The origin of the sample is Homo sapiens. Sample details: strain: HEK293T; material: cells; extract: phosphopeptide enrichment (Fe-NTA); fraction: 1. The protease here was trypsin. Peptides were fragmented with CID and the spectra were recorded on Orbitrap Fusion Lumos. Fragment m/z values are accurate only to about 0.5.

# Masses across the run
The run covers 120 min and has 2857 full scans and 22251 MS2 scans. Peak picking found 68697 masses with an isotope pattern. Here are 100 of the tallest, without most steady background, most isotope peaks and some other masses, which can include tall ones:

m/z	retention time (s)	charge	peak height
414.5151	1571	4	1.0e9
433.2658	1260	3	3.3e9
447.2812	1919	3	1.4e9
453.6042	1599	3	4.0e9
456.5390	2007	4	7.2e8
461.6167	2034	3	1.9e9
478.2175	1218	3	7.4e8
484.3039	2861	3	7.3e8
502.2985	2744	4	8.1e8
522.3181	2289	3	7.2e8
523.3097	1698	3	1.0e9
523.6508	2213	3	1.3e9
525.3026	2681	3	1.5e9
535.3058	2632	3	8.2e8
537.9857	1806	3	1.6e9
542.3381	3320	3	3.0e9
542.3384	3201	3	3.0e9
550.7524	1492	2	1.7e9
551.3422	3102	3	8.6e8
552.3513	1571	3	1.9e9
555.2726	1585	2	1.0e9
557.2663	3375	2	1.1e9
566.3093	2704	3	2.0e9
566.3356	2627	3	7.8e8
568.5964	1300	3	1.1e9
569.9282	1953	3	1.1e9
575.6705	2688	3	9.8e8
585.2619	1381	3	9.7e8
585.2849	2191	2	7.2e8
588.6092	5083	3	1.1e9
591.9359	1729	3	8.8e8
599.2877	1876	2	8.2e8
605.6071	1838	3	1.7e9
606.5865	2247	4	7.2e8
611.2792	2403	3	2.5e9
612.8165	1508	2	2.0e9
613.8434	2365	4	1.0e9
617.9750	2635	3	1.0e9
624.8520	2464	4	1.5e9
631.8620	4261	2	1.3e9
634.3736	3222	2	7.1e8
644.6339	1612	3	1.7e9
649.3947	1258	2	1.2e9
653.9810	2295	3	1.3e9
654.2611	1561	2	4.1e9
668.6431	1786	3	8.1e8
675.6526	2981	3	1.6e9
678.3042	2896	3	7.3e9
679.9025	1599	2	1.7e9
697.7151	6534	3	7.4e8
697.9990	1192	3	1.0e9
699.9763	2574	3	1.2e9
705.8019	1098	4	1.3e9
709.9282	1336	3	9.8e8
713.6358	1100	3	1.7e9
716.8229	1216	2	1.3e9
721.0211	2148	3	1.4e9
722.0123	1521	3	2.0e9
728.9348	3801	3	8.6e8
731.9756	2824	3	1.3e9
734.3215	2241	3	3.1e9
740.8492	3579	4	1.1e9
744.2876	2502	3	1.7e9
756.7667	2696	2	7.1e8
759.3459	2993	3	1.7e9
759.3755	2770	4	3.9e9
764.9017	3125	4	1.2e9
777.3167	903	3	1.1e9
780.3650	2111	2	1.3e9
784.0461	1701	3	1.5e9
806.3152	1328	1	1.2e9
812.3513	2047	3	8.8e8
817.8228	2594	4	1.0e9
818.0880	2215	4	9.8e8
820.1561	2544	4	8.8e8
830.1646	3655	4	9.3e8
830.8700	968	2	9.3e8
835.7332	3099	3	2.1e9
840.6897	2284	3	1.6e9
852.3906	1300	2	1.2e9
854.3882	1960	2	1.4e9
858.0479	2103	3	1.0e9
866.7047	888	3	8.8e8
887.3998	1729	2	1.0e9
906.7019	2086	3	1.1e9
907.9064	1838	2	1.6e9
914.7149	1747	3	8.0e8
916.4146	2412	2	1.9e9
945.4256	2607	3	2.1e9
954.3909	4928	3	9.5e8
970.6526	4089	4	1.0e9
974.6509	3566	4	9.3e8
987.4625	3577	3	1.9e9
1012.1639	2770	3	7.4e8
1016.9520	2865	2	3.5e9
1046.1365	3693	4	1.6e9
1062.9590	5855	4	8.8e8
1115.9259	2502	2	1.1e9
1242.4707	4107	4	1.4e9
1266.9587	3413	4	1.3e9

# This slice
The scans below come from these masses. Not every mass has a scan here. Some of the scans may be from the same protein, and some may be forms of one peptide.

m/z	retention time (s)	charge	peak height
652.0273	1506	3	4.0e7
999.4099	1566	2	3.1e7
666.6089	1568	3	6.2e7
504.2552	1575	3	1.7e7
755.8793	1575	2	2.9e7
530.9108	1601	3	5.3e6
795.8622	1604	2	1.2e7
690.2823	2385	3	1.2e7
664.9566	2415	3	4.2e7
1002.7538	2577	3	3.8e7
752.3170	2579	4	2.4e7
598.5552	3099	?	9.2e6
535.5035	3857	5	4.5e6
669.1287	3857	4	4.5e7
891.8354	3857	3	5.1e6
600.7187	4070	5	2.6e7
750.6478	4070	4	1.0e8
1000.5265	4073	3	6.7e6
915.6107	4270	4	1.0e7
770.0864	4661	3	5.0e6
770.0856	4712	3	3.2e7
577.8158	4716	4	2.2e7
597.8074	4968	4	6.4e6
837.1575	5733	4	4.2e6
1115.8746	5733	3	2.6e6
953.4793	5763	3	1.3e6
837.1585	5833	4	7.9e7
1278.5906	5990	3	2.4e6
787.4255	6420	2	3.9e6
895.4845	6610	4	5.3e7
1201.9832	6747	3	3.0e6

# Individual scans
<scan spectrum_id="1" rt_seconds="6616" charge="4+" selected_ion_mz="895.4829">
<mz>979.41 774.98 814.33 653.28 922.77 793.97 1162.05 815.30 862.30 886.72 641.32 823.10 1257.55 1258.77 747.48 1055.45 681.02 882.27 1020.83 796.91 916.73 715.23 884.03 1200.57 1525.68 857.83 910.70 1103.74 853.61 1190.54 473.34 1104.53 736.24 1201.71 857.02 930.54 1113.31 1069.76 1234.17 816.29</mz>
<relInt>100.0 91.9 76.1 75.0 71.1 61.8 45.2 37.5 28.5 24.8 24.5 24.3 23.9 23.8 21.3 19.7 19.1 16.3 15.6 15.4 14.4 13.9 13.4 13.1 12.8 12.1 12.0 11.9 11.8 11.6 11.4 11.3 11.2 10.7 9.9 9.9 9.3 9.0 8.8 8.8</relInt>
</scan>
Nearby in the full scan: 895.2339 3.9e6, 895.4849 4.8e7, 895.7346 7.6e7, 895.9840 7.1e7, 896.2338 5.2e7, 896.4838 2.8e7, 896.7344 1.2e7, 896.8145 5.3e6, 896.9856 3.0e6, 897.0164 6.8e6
Putative peptide: (tmt)-QPLFVPTTSGPST(ph)PPGLVLPHTEFQPAPK(tmt) (prob. 70%) or (tmt)-QPLFVPTTSGPS(ph)TPPGLVLPHTEFQPAPK(tmt) (prob. 25%)
Same sequence; the site is what is uncertain.
From: Msx2-interacting protein (SPEN, Q96T58)
Marked peaks under the best match: {"y2": 473.34, "y4": 641.32, "y16^3+": 653.28, "b4": 715.23, "y11^2+": 747.48, "y19^3+": 774.98, "y20^3+": 793.97, "y12^2+": 796.91, "b5": 814.33, "b5 13C": 815.30, "y13^2+": 853.61, "y14^2+": 882.27, "y24^3+ or y25-H3PO4^3+": 922.77, "y15^2+": 930.54, "y16^2+": 979.41, "y17^2+": 1069.76, "y18^2+": 1113.31, "y19^2+": 1162.05, "y20^2+": 1190.54, "b9": 1200.57, "b9 13C": 1201.71, "b10": 1257.55}

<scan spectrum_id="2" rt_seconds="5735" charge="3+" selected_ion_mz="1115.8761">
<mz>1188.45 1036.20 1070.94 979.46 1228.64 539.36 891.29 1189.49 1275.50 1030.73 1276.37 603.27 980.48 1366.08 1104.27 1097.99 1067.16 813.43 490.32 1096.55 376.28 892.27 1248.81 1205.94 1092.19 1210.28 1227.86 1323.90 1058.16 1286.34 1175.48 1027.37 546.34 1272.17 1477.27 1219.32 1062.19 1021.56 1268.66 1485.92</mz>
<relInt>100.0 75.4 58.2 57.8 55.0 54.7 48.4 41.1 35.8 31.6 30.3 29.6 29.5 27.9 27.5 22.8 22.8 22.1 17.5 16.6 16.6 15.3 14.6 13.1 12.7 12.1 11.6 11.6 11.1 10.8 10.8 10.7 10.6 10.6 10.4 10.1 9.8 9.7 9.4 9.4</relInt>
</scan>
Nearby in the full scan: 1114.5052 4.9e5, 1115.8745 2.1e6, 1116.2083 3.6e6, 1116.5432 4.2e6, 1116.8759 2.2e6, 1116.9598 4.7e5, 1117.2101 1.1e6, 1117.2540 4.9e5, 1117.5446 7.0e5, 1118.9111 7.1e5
Putative peptide: (tmt)-MQNNSSPSISPNTSFTSDGSPS(ph)PLGGIK(tmt) (prob. 90%)
From: 5'-3' exoribonuclease 2 (XRN2, Q9H0D6)
Marked peaks: {"y1": 376.28, "y8-H3PO4^2+": 490.32, "y8^2+": 539.36, "y3": 546.34, "y4": 603.27, "y6": 813.43, "b6": 891.29, "b6 13C": 892.27, "y8-H3PO4": 979.46, "y7": 980.48, "y18-NH3^2+ or y18-H2O^2+": 1027.37, "y19-H3PO4^2+": 1030.73, "y18^2+": 1036.20, "b9": 1188.45, "b9 13C": 1189.49, "y22^2+": 1227.86, "b10": 1275.50, "b10 13C": 1276.37, "b27^2+": 1485.92}

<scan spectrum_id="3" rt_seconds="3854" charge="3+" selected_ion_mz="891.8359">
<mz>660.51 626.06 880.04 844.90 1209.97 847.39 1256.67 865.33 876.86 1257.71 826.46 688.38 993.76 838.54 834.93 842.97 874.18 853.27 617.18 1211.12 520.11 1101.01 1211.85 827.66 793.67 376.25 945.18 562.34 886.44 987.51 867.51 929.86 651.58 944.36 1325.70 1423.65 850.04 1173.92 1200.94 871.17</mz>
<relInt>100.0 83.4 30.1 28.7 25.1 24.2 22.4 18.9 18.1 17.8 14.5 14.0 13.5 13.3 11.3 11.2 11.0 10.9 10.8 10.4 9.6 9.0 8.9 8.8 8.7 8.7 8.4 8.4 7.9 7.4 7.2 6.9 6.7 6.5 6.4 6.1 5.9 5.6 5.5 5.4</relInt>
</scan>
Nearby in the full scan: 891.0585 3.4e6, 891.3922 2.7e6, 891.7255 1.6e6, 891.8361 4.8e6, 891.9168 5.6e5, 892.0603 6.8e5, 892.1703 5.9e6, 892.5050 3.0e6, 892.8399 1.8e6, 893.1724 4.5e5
Putative peptide: (tmt)-TK(tmt)PPRPDS(ph)PATTPNISVK(tmt) (prob. 98%)
From: ETS-related transcription factor Elf-1 (ELF1, P32519)
Marked peaks: {"y1": 376.25, "b5^2+": 520.11, "y3": 562.34, "b7^2+": 626.06, "a2 or b8-H3PO4^2+": 660.51, "b2": 688.38, "b10^2+": 793.67, "b11-H2O^2+": 834.93, "y14-H3PO4^2+": 847.39, "y6": 886.44, "y16-H3PO4^2+": 944.36, "y15^2+": 945.18, "y7": 987.51, "y16^2+": 993.76, "b17-H3PO4^2+": 1101.01, "y10": 1256.67, "y10 13C": 1257.71, "y11-H3PO4": 1325.70, "y11": 1423.65}

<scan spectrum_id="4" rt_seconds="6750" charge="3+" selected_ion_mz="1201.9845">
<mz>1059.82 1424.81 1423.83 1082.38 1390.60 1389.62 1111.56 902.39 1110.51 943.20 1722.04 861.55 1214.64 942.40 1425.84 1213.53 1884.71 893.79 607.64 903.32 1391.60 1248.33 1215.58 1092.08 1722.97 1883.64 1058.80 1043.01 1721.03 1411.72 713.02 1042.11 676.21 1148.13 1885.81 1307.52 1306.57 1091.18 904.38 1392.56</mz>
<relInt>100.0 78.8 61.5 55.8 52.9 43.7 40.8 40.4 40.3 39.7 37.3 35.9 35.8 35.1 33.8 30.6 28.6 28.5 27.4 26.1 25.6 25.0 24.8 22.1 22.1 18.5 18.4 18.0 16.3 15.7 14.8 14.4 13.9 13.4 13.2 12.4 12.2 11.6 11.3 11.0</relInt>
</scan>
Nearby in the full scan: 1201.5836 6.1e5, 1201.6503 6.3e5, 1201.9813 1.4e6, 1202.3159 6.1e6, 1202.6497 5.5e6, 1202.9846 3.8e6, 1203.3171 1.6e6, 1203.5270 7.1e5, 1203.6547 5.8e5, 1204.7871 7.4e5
Putative peptide: (tmt)-VHSIIESDPVT(ph)PPSDPSIPIPTLPSVTAAK(tmt) (prob. 35%) or (tmt)-VHSIIESDPVTPPS(ph)DPSIPIPTLPSVTAAK(tmt) (prob. 15%)
Same sequence; the site is what is uncertain.
From: Msx2-interacting protein (SPEN, Q96T58), if the peptide is right
Marked peaks under the best match: {"y10^2+": 607.64, "b15-H3PO4^2+": 893.79, "y7": 902.39, "y7 13C": 903.32, "b15^2+": 942.40, "b18-H3PO4^2+": 1042.11, "y19^2+": 1058.80, "b18^2+": 1091.18, "b8": 1110.51, "y10": 1213.53, "b10": 1306.57, "b10 13C": 1307.52, "b11-H3PO4": 1389.62, "y12": 1423.83, "y15": 1721.03, "b15": 1883.64}

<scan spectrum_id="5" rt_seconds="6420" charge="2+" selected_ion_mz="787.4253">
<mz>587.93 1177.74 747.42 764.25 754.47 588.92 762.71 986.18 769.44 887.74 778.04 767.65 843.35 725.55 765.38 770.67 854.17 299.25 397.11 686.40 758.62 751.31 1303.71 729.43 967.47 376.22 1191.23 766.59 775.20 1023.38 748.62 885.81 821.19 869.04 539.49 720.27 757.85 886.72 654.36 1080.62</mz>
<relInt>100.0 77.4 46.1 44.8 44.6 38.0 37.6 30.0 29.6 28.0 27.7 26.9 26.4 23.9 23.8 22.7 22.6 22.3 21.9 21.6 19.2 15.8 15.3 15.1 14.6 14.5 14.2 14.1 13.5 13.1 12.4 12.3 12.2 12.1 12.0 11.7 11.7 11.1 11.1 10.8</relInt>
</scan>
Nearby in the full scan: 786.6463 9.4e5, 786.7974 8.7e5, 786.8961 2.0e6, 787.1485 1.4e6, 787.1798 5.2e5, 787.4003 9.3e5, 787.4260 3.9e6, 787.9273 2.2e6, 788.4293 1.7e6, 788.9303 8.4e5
Putative peptide: (tmt)-S(ph)PIIEAFMK(tmt) (prob. 99%)
From: SMC5-SMC6 complex localization factor protein 2 (SLF2, Q8IX21)
Marked peaks: {"y1": 376.22, "b1": 397.11, "y3": 654.36, "b4": 720.27, "y4": 725.55, "b5-H3PO4": 751.31, "y5": 854.17, "y6": 967.47, "y7": 1080.62, "y8": 1177.74}

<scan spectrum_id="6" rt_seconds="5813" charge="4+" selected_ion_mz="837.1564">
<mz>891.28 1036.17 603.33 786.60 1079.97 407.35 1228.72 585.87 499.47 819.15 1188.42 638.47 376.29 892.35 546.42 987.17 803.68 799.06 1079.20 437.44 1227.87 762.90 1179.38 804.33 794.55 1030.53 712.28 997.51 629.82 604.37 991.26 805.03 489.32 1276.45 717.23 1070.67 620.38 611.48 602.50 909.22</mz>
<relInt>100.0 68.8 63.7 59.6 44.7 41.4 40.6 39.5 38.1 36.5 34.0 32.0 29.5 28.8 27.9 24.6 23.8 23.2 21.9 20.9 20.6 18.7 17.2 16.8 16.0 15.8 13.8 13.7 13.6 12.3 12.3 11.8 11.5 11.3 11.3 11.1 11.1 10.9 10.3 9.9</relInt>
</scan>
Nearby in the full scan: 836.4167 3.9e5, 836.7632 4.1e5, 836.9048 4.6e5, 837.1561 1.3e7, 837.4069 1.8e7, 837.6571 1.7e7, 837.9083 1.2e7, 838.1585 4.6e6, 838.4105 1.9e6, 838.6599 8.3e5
The same neutral mass as scan 2, in a different charge state. A modification may sit on another residue here, which would move the fragments between the two sites. Recurring here: that scan's b6, b9, y1, y3, y18^2+ and y22^2+.
Putative peptide: (tmt)-MQNNSSPSISPNTSFTSDGS(ph)PSPLGGIK(tmt) (prob. 75%) or (tmt)-MQNNSSPSISPNTSFTS(ph)DGSPSPLGGIK(tmt) (prob. 15%)
Same sequence; the site is what is uncertain.
From: 5'-3' exoribonuclease 2 (XRN2, Q9H0D6)
Marked peaks under the best match: {"y1": 376.29, "y6^2+": 407.35, "y2": 489.32, "y8^2+": 499.47, "y3": 546.42, "y4 or b3": 603.33, "y10^2+": 611.48, "b10^2+": 638.47, "y12^2+": 712.28, "b4": 717.23, "y13^2+": 762.90, "b13^2+": 794.55, "b5": 804.33, "b6": 891.28, "b6 13C": 892.35, "y18-H3PO4^2+ or y17^2+": 987.17, "y8": 997.51, "y19-H3PO4^2+": 1030.53, "y18^2+": 1036.17, "y19-H2O^2+": 1070.67, "y19^2+": 1079.97, "y21^2+ or y22-H3PO4^2+": 1179.38, "b9": 1188.42, "y22^2+": 1227.87}

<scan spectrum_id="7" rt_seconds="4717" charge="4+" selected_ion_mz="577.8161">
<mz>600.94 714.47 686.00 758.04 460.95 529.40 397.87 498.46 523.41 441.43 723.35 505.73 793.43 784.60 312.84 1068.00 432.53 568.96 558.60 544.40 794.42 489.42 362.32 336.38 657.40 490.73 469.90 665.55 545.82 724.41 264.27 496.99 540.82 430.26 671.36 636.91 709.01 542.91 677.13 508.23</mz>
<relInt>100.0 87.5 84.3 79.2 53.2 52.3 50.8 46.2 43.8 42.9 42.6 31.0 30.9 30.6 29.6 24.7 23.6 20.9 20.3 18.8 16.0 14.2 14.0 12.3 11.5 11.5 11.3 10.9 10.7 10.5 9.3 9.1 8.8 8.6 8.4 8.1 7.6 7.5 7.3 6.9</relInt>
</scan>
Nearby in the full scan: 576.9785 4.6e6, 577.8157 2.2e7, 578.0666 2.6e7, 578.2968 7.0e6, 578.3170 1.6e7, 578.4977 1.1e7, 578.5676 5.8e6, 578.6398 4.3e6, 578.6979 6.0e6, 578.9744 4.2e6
Putative peptide: (tmt)-LSPPVASGGIPHQS(ph)PPTK(tmt) (prob. 90%)
From: Msx2-interacting protein (SPEN, Q96T58)
Marked peaks: {"b3^2+": 264.27, "b4^2+": 312.84, "y4^2+": 336.38, "b5^2+": 362.32, "b2": 430.26, "b7^2+": 441.43, "b8^2+": 469.90, "b9-H2O^2+": 489.42, "b9^2+": 498.46, "y12^3+": 505.73, "y13^3+": 529.40, "b10-H2O^2+": 545.82, "y8^2+": 600.94, "y10-H3PO4^2+": 636.91, "y9^2+": 657.40, "y11-H3PO4^2+": 665.55, "y4": 671.36, "y10-H2O^2+": 677.13, "y10^2+": 686.00, "y12-H3PO4^2+": 709.01, "y11^2+": 714.47, "b5": 723.35, "b5 13C": 724.41, "y12^2+": 758.04, "y13^2+": 793.43}

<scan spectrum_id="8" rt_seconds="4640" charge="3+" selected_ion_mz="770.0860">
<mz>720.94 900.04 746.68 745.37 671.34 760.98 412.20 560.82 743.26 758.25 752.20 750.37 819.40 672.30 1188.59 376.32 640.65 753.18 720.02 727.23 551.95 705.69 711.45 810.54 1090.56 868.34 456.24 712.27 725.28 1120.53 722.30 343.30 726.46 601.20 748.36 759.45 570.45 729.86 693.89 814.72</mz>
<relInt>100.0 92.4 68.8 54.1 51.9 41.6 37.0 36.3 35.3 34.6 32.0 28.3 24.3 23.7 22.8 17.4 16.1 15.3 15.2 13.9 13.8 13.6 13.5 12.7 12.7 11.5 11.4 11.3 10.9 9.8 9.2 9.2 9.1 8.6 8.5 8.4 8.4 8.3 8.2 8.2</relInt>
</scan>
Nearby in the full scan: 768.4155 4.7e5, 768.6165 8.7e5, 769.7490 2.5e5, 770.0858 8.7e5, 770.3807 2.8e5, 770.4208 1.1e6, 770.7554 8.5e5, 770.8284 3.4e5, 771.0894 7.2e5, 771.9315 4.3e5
Putative peptide: (tmt)-LS(ph)PPVASGGIPHQSPPTK(tmt) (prob. 99%)
From: Msx2-interacting protein (SPEN, Q96T58)
Marked peaks: {"b1": 343.30, "y1": 376.32, "b2-H3PO4 or y9^3+": 412.20, "y8^2+": 560.82, "y4": 671.34, "y4 13C": 672.30, "b13-H3PO4^2+": 727.23, "y5": 758.25, "b14-H2O^2+": 810.54, "b14^2+ or b15-H3PO4^2+": 819.40, "b15^2+ or y6-H2O": 868.34, "y16^2+": 900.04, "b10-H3PO4": 1090.56, "y8": 1120.53, "b10": 1188.59}

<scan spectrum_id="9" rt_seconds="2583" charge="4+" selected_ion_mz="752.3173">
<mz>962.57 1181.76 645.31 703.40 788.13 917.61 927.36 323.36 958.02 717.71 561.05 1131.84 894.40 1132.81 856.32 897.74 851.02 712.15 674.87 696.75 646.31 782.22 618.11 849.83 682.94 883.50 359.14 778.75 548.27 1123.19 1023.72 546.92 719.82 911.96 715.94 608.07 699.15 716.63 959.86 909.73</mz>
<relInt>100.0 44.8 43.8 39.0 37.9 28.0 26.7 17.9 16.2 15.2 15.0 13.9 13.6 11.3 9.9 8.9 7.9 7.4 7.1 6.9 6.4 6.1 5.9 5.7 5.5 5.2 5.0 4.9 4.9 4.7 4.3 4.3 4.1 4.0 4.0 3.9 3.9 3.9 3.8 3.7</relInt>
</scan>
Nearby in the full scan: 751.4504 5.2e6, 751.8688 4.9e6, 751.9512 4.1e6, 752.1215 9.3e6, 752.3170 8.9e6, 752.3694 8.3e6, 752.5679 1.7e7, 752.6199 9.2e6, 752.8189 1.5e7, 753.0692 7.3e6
Putative peptide: (tmt)-EEDEPEERS(ph)GDET(ph)PGSEVPGDK(tmt) (prob. 80%) or (tmt)-EEDEPEERS(ph)GDETPGS(ph)EVPGDK(tmt) (prob. 5%)
Same sequence; the site is what is uncertain.
From: Heterogeneous nuclear ribonucleoprotein U-like protein 2 (HNRNPUL2, Q1KMD3)
Marked peaks under the best match: {"y4^2+": 323.36, "b1": 359.14, "y3": 548.27, "y4": 645.31, "y4 13C": 646.31, "b12^2+": 856.32, "y21^3+": 883.50, "b13-H3PO4^2+": 897.74, "b17^2+": 1131.84, "b18^2+": 1181.76}

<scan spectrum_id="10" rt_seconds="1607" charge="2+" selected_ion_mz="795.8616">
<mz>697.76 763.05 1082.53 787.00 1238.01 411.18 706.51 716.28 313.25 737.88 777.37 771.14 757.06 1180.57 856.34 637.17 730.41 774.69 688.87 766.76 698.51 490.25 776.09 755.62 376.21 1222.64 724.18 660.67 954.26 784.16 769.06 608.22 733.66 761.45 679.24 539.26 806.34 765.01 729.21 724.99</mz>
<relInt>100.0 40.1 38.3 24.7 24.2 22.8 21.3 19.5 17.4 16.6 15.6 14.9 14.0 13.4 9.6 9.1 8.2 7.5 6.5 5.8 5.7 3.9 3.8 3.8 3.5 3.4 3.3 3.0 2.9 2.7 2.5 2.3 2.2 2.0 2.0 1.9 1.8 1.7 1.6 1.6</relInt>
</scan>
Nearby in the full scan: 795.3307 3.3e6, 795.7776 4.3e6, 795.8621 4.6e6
Putative peptide: (tmt)-T(ph)PES(ph)APENK(tmt) (prob. 99%)
From: Msx2-interacting protein (SPEN, Q96T58)
Marked peaks: {"y1": 376.21, "b1": 411.18, "b3-H3PO4": 539.26, "b3": 637.17, "y4-H2O": 698.51, "y4": 716.28, "a4": 776.09, "b5-H3PO4": 777.37, "p-H2O^2+": 787.00, "y6-H3PO4": 856.34, "y8-H3PO4": 1082.53, "y8": 1180.57}

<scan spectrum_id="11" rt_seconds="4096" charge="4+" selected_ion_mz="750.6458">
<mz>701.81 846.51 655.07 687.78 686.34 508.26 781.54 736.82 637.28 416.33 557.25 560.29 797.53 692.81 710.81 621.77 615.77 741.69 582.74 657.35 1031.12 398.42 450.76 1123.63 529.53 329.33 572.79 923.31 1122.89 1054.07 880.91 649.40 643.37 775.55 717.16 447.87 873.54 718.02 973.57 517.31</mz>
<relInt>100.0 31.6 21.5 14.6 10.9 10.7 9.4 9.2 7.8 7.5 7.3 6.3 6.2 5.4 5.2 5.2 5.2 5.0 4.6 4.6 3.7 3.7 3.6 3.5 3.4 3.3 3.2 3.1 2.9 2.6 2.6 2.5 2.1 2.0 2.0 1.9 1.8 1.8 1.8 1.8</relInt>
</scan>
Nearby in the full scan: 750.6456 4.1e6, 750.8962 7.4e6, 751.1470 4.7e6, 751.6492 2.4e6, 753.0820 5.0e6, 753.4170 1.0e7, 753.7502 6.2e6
Putative peptide: (tmt)-SLVHEVGK(tmt)PPQDVTDDS(ph)PPSK(tmt) (prob. 95%)
From: Msx2-interacting protein (SPEN, Q96T58)
Marked peaks: {"y4^2+": 329.33, "b5^2+": 398.42, "y3": 560.29, "b8^2+": 655.07, "y4": 657.35, "b15^3+": 687.78, "b18-H3PO4^3+": 781.54, "y13-H3PO4^2+": 797.53, "y13^2+": 846.51, "b15^2+": 1031.12}

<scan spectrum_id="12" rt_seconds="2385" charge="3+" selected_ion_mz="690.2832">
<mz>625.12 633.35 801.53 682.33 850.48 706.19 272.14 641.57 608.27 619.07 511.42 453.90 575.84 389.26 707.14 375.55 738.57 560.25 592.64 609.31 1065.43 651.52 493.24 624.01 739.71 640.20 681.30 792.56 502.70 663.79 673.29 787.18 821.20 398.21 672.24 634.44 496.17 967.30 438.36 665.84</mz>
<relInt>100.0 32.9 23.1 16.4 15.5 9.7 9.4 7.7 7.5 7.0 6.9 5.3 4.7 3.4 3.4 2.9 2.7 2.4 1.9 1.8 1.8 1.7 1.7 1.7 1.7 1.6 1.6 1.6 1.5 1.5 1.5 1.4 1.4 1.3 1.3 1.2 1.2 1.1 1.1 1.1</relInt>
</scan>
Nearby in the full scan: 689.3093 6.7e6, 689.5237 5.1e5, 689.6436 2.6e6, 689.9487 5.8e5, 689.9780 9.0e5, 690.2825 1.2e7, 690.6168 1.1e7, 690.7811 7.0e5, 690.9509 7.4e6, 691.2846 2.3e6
Putative peptide: (tmt)-HGS(ph)FHEDEDPIGS(ph)PR (prob. 99%)
From: Msx2-interacting protein (SPEN, Q96T58)
Marked peaks: {"y2": 272.14, "b5-H3PO4^2+": 389.26, "y4-H3PO4": 398.21, "b6-H3PO4^2+": 453.90, "b3-H3PO4": 493.24, "b7^2+": 560.25, "b8-H3PO4^2+": 575.84, "y6-H3PO4": 608.27, "b8^2+": 625.12, "b9-H3PO4^2+": 633.35, "y6": 706.19, "y6 13C": 707.14, "b11-H3PO4^2+": 738.57, "b13-H3PO4^2+": 850.48, "y9": 1065.43}

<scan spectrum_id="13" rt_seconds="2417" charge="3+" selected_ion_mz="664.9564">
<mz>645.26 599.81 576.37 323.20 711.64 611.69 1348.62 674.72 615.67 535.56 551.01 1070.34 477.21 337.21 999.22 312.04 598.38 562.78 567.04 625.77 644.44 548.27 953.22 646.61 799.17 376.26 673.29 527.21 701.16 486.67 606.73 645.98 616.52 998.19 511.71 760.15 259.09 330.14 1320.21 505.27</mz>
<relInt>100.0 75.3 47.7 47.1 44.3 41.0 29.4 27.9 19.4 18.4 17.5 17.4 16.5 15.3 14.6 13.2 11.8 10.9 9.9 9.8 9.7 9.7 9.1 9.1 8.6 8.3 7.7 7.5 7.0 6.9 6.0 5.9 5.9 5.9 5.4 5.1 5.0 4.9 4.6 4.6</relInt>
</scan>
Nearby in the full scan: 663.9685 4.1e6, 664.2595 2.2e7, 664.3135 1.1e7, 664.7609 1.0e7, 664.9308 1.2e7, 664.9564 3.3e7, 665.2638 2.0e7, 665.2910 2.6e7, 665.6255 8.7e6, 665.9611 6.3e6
Putative peptide: (tmt)-SGDET(ph)PGS(ph)EVPGDK(tmt) (prob. 50%) or (tmt)-S(ph)GDETPGS(ph)EVPGDK(tmt) (prob. 40%)
Same sequence; the site is what is uncertain.
From: Heterogeneous nuclear ribonucleoprotein U-like protein 2 (HNRNPUL2, Q1KMD3)
Marked peaks under the best match: {"y4^2+": 323.20, "y1": 376.26, "b7^2+": 477.21, "y3": 548.27, "b9-H3PO4^2+": 576.37, "y4": 645.26, "b10^2+ or b11-H3PO4^2+": 674.72, "b5-H3PO4": 701.16, "b13-H3PO4^2+": 760.15, "b5": 799.17, "b7": 953.22, "b10": 1348.62}

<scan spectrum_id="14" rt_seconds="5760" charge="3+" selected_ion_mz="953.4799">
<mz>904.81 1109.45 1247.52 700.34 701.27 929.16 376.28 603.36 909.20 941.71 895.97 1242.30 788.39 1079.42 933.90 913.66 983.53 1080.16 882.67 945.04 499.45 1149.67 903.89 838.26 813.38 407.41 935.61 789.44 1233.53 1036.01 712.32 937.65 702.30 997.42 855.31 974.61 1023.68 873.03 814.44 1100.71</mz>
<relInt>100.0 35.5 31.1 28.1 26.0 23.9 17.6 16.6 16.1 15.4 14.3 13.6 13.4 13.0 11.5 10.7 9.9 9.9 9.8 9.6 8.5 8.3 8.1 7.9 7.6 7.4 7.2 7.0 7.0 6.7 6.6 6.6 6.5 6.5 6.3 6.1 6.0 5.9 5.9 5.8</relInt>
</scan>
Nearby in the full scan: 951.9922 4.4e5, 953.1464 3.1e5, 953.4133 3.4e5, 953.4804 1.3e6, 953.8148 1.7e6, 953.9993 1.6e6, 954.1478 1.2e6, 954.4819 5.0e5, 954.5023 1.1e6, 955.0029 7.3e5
Against scan 2, the neutral mass is about 487.19 Da lighter. The peaks in common include that scan's y1, y4, y6 and y18^2+. Moved by the same mass, divided by the ion's charge: scan 2's b10 to 788.39 (b6 here), b27^2+ to 1242.30 (b23^2+ here).
Putative peptide: (tmt)-SSPSISPNTSFTSDGS(ph)PSPLGGIK(tmt) (prob. 55%) or (tmt)-SSPSISPNTSFTS(ph)DGSPSPLGGIK(tmt) (prob. 15%) or (tmt)-SSPSISPNTS(ph)FTSDGSPSPLGGIK(tmt) (prob. 10%) or (tmt)-SSPSISPNTSFTSDGSPS(ph)PLGGIK(tmt) (prob. 5%)
Same sequence; the site is what is uncertain.
From: 5'-3' exoribonuclease 2 (XRN2, Q9H0D6)
Marked peaks under the best match: {"y1": 376.28, "y6^2+": 407.41, "y8^2+": 499.45, "y4": 603.36, "y12^2+": 712.32, "b6": 788.39, "b6 13C": 789.44, "y6": 813.38, "b16-H3PO4^2+": 882.67, "b18-H3PO4^2+": 974.61, "y18^2+": 1036.01, "y19^2+ or b20-H3PO4^2+": 1079.42, "b9": 1100.71, "b23^2+": 1242.30}

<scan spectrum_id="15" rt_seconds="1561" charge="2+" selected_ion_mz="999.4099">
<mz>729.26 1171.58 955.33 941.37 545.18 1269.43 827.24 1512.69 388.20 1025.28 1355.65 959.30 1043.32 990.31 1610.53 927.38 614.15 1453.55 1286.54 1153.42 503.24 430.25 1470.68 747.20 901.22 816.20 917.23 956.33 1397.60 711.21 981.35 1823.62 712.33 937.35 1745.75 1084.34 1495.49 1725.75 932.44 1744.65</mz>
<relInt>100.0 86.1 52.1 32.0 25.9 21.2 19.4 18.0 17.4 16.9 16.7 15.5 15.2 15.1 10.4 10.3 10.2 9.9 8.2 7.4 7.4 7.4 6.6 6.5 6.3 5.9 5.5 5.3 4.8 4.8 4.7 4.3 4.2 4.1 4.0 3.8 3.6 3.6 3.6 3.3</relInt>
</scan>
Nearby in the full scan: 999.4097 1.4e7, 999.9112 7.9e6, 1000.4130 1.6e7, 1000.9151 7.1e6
Putative peptide: (tmt)-AEDS(ph)DSEPEPEDNVR (prob. 95%)
From: 5'-3' exoribonuclease 2 (XRN2, Q9H0D6)
Marked peaks: {"y3": 388.20, "b2": 430.25, "y4": 503.24, "b3": 545.18, "b4-H3PO4 or y5-H2O": 614.15, "y6-H2O": 711.21, "y6 or b5-H3PO4": 729.26, "b6-H3PO4": 816.20, "b5": 827.24, "y8-H2O": 937.35, "y8": 955.33, "y8 13C": 956.33, "p-H2O^2+": 990.31, "b7-H2O": 1025.28, "b7": 1043.32, "y9": 1084.34, "y10-H2O": 1153.42, "y10": 1171.58, "b9": 1269.43, "y11": 1286.54, "y12-H3PO4": 1355.65, "b11-H3PO4": 1397.60, "y12": 1453.55, "y13-H3PO4": 1470.68, "b11": 1495.49, "b12-H3PO4": 1512.69, "b12": 1610.53, "b14-H3PO4": 1725.75, "b14": 1823.62}

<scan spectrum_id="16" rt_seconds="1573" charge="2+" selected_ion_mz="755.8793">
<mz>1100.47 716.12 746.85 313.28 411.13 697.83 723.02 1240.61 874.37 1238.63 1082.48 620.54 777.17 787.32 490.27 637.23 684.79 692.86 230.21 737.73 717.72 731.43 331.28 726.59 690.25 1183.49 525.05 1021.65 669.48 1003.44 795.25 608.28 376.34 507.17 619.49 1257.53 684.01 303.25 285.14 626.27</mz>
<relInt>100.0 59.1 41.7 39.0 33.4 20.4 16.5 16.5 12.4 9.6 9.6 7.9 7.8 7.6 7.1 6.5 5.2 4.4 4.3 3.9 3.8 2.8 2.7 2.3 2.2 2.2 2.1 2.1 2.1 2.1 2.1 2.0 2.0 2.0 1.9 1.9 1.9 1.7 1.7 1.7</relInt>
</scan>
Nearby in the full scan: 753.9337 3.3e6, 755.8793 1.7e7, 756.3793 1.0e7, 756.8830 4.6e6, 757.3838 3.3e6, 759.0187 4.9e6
Against scan 10, this peptide measures about 79.96 Da lighter. Recurring here: that scan's b1, b3 and y4. Moved by the same mass: scan 10's y8 to 1100.47.
Putative peptide: (tmt)-T(ph)PESAPENK(tmt) (prob. 99%)
From: Msx2-interacting protein (SPEN, Q96T58)
Marked peaks: {"b1": 411.13, "y2": 490.27, "b4-H3PO4": 626.27, "b3": 637.23, "y4": 716.12, "p-H2O^2+": 746.85, "b5-H2O": 777.17, "y5": 787.32, "b5": 795.25, "y6": 874.37, "y7": 1003.44, "y8-H2O": 1082.48, "y8": 1100.47}

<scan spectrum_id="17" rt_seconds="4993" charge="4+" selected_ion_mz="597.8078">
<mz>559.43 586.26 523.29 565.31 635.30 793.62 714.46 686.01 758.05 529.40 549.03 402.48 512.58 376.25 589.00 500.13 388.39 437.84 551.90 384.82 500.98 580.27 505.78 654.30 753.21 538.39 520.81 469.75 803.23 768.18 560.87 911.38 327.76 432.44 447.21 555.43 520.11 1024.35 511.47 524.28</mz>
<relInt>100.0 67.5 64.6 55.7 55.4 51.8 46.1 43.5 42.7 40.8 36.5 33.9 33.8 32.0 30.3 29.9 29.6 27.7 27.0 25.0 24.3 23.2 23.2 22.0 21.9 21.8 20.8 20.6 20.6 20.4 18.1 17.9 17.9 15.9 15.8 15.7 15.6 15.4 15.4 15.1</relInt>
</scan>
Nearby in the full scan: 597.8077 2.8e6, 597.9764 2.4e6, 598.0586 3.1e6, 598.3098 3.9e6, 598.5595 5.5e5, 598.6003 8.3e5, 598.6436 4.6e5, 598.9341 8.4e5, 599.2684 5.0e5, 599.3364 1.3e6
Putative peptide: (tmt)-LS(ph)PPVASGGIPHQSPPT(ph)K(tmt) (prob. 35%) or (tmt)-LS(ph)PPVASGGIPHQS(ph)PPTK(tmt) (prob. 30%) or (tmt)-LS(ph)PPVAS(ph)GGIPHQSPPTK(tmt) (prob. 15%)
Same sequence; the site is what is uncertain.
From: Msx2-interacting protein (SPEN, Q96T58)
Marked peaks under the best match: {"y1": 376.25, "y12^3+": 505.78, "y13^3+ or b9-H2O^2+": 529.40, "b9^2+": 538.39, "y3": 654.30, "y10^2+": 686.01, "y11^2+": 714.46, "y12^2+": 758.05, "y13^2+": 793.62, "b5": 803.23}

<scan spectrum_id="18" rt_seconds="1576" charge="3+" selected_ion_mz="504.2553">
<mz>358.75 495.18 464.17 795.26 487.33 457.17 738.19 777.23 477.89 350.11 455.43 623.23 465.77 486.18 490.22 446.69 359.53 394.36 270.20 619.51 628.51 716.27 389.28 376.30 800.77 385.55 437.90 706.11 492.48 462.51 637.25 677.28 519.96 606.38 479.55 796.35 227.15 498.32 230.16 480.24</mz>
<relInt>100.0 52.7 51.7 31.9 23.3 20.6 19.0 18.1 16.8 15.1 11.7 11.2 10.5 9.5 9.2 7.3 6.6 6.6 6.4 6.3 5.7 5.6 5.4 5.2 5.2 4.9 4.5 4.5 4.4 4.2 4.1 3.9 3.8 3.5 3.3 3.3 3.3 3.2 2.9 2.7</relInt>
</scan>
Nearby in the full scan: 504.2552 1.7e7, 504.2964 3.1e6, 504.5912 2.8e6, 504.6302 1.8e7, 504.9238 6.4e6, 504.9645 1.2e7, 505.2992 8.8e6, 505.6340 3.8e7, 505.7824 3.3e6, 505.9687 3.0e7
The same neutral mass as scan 16, at another charge and at about the same time. Recurring here: scan 16's b3, b5, y2 and y4.
Putative peptide: (tmt)-T(ph)PESAPENK(tmt) (prob. 99%)
From: Msx2-interacting protein (SPEN, Q96T58)
Marked peaks: {"y4-NH3^2+ or y4-H2O^2+": 350.11, "y4^2+": 358.75, "y1": 376.30, "y5^2+": 394.36, "b6^2+": 446.69, "a2": 480.24, "y2": 490.22, "b3": 637.25, "y4": 716.27, "b5-H2O": 777.23, "b5": 795.26, "b5 13C": 796.35}

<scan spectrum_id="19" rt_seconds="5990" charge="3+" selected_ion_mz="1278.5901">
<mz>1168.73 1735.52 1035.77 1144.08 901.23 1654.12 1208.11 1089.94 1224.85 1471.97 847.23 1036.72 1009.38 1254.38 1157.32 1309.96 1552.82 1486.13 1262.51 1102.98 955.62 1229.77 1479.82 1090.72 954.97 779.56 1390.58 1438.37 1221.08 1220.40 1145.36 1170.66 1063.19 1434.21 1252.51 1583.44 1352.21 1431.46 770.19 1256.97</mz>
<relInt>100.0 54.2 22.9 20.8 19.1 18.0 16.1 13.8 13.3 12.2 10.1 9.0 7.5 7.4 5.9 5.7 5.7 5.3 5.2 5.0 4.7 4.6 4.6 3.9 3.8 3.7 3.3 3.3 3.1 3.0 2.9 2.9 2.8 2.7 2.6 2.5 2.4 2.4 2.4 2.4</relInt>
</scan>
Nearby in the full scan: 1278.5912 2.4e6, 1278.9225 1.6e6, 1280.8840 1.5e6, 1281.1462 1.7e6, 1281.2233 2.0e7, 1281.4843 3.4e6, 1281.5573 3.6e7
Putative peptide: no reliable match

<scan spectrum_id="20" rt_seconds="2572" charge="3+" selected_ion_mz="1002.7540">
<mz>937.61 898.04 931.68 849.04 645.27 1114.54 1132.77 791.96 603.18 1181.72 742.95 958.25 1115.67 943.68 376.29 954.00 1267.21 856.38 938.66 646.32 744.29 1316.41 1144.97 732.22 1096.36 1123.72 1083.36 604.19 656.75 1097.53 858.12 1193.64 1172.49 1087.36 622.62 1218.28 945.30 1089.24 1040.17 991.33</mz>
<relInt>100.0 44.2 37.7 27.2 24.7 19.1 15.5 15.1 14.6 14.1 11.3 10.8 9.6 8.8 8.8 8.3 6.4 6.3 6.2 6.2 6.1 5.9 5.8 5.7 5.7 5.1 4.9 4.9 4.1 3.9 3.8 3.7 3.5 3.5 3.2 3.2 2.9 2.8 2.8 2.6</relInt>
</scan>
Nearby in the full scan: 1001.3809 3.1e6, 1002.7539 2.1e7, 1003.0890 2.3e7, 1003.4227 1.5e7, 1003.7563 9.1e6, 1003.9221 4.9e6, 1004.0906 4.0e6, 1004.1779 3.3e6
Putative peptide: (tmt)-EEDEPEERS(ph)GDET(ph)PGSEVPGDK(tmt) (prob. 85%) or (tmt)-EEDEPEERS(ph)GDETPGS(ph)EVPGDK(tmt) (prob. 10%)
Same sequence; the site is what is uncertain.
From: Heterogeneous nuclear ribonucleoprotein U-like protein 2 (HNRNPUL2, Q1KMD3)
Marked peaks under the best match: {"y1": 376.29, "b3": 603.18, "b3 13C": 604.19, "y4": 645.27, "y4 13C": 646.32, "b9-H3PO4^2+": 656.75, "b4": 732.22, "b11-H3PO4^2+": 742.95, "y5": 744.29, "b11^2+": 791.96, "b13-H3PO4^2+": 898.04, "b13-H2O^2+": 937.61, "b6": 958.25, "b17-H3PO4^2+": 1083.36, "b7": 1087.36, "y9": 1114.54, "y9 13C": 1115.67, "b18-H3PO4^2+": 1132.77, "b18-H2O^2+": 1172.49, "b18^2+": 1181.72, "b21-H3PO4^2+": 1267.21}

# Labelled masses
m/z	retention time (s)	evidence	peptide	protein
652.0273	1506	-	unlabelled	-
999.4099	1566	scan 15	(tmt)-AEDS(ph)DSEPEPEDNVR	XRN2
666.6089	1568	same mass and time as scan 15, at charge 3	(tmt)-AEDS(ph)DSEPEPEDNVR	XRN2
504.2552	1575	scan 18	(tmt)-T(ph)PESAPENK(tmt)	SPEN
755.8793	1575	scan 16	(tmt)-T(ph)PESAPENK(tmt)	SPEN
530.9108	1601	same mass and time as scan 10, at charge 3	(tmt)-T(ph)PES(ph)APENK(tmt)	SPEN
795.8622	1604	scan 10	(tmt)-T(ph)PES(ph)APENK(tmt)	SPEN
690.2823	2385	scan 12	(tmt)-HGS(ph)FHEDEDPIGS(ph)PR	SPEN
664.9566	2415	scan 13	(tmt)-SGDET(ph)PGS(ph)EVPGDK(tmt) (site uncertain)	HNRNPUL2
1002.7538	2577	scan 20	(tmt)-EEDEPEERS(ph)GDET(ph)PGSEVPGDK(tmt) (site uncertain)	HNRNPUL2
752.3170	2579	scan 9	(tmt)-EEDEPEERS(ph)GDET(ph)PGSEVPGDK(tmt) (site uncertain)	HNRNPUL2
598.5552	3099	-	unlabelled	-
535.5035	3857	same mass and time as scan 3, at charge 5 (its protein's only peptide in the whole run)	(tmt)-TK(tmt)PPRPDS(ph)PATTPNISVK(tmt)	ELF1 (rests on one peptide)
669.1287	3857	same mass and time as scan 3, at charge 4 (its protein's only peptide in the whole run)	(tmt)-TK(tmt)PPRPDS(ph)PATTPNISVK(tmt)	ELF1 (rests on one peptide)
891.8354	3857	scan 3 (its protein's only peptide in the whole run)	(tmt)-TK(tmt)PPRPDS(ph)PATTPNISVK(tmt)	ELF1 (rests on one peptide)
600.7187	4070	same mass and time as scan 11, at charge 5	(tmt)-SLVHEVGK(tmt)PPQDVTDDS(ph)PPSK(tmt)	SPEN
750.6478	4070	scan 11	(tmt)-SLVHEVGK(tmt)PPQDVTDDS(ph)PPSK(tmt)	SPEN
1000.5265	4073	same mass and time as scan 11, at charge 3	(tmt)-SLVHEVGK(tmt)PPQDVTDDS(ph)PPSK(tmt)	SPEN
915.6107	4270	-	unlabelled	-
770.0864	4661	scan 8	(tmt)-LS(ph)PPVASGGIPHQSPPTK(tmt)	SPEN
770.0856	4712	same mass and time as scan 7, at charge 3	(tmt)-LSPPVASGGIPHQS(ph)PPTK(tmt)	SPEN
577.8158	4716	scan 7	(tmt)-LSPPVASGGIPHQS(ph)PPTK(tmt)	SPEN
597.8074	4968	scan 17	(tmt)-LS(ph)PPVASGGIPHQSPPT(ph)K(tmt) (site uncertain)	SPEN
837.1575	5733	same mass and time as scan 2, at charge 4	(tmt)-MQNNSSPSISPNTSFTSDGSPS(ph)PLGGIK(tmt)	XRN2
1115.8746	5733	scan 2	(tmt)-MQNNSSPSISPNTSFTSDGSPS(ph)PLGGIK(tmt)	XRN2
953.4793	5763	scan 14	(tmt)-SSPSISPNTSFTSDGS(ph)PSPLGGIK(tmt) (site uncertain)	XRN2
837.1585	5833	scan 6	(tmt)-MQNNSSPSISPNTSFTSDGS(ph)PSPLGGIK(tmt) (site uncertain)	XRN2
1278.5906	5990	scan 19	unlabelled	-
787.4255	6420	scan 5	(tmt)-S(ph)PIIEAFMK(tmt)	SLF2
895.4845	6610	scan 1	(tmt)-QPLFVPTTSGPST(ph)PPGLVLPHTEFQPAPK(tmt) (site uncertain)	SPEN
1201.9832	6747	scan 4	(tmt)-VHSIIESDPVT(ph)PPSDPSIPIPTLPSVTAAK(tmt) (only a guess)	SPEN, if the peptide is right

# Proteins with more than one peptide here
- Scans 1, 7, 8, 10, 11, 12, 16, 17 and 18: 5 peptides of Msx2-interacting protein (SPEN, Q96T58). These scans cover residues 1206-1226, 1266-1280, 1619-1627, 2480-2497 and 3455-3483 of its 3664 residues. Scan 4 may belong here too.
- Scans 2, 6, 14 and 15: 3 peptides of 5'-3' exoribonuclease 2 (XRN2, Q9H0D6). These scans cover residues 466-493 and 496-510 of its 950 residues.
- Scans 9, 13 and 20: 2 peptides of Heterogeneous nuclear ribonucleoprotein U-like protein 2 (HNRNPUL2, Q1KMD3). These scans cover residues 153-174 of its 747 residues.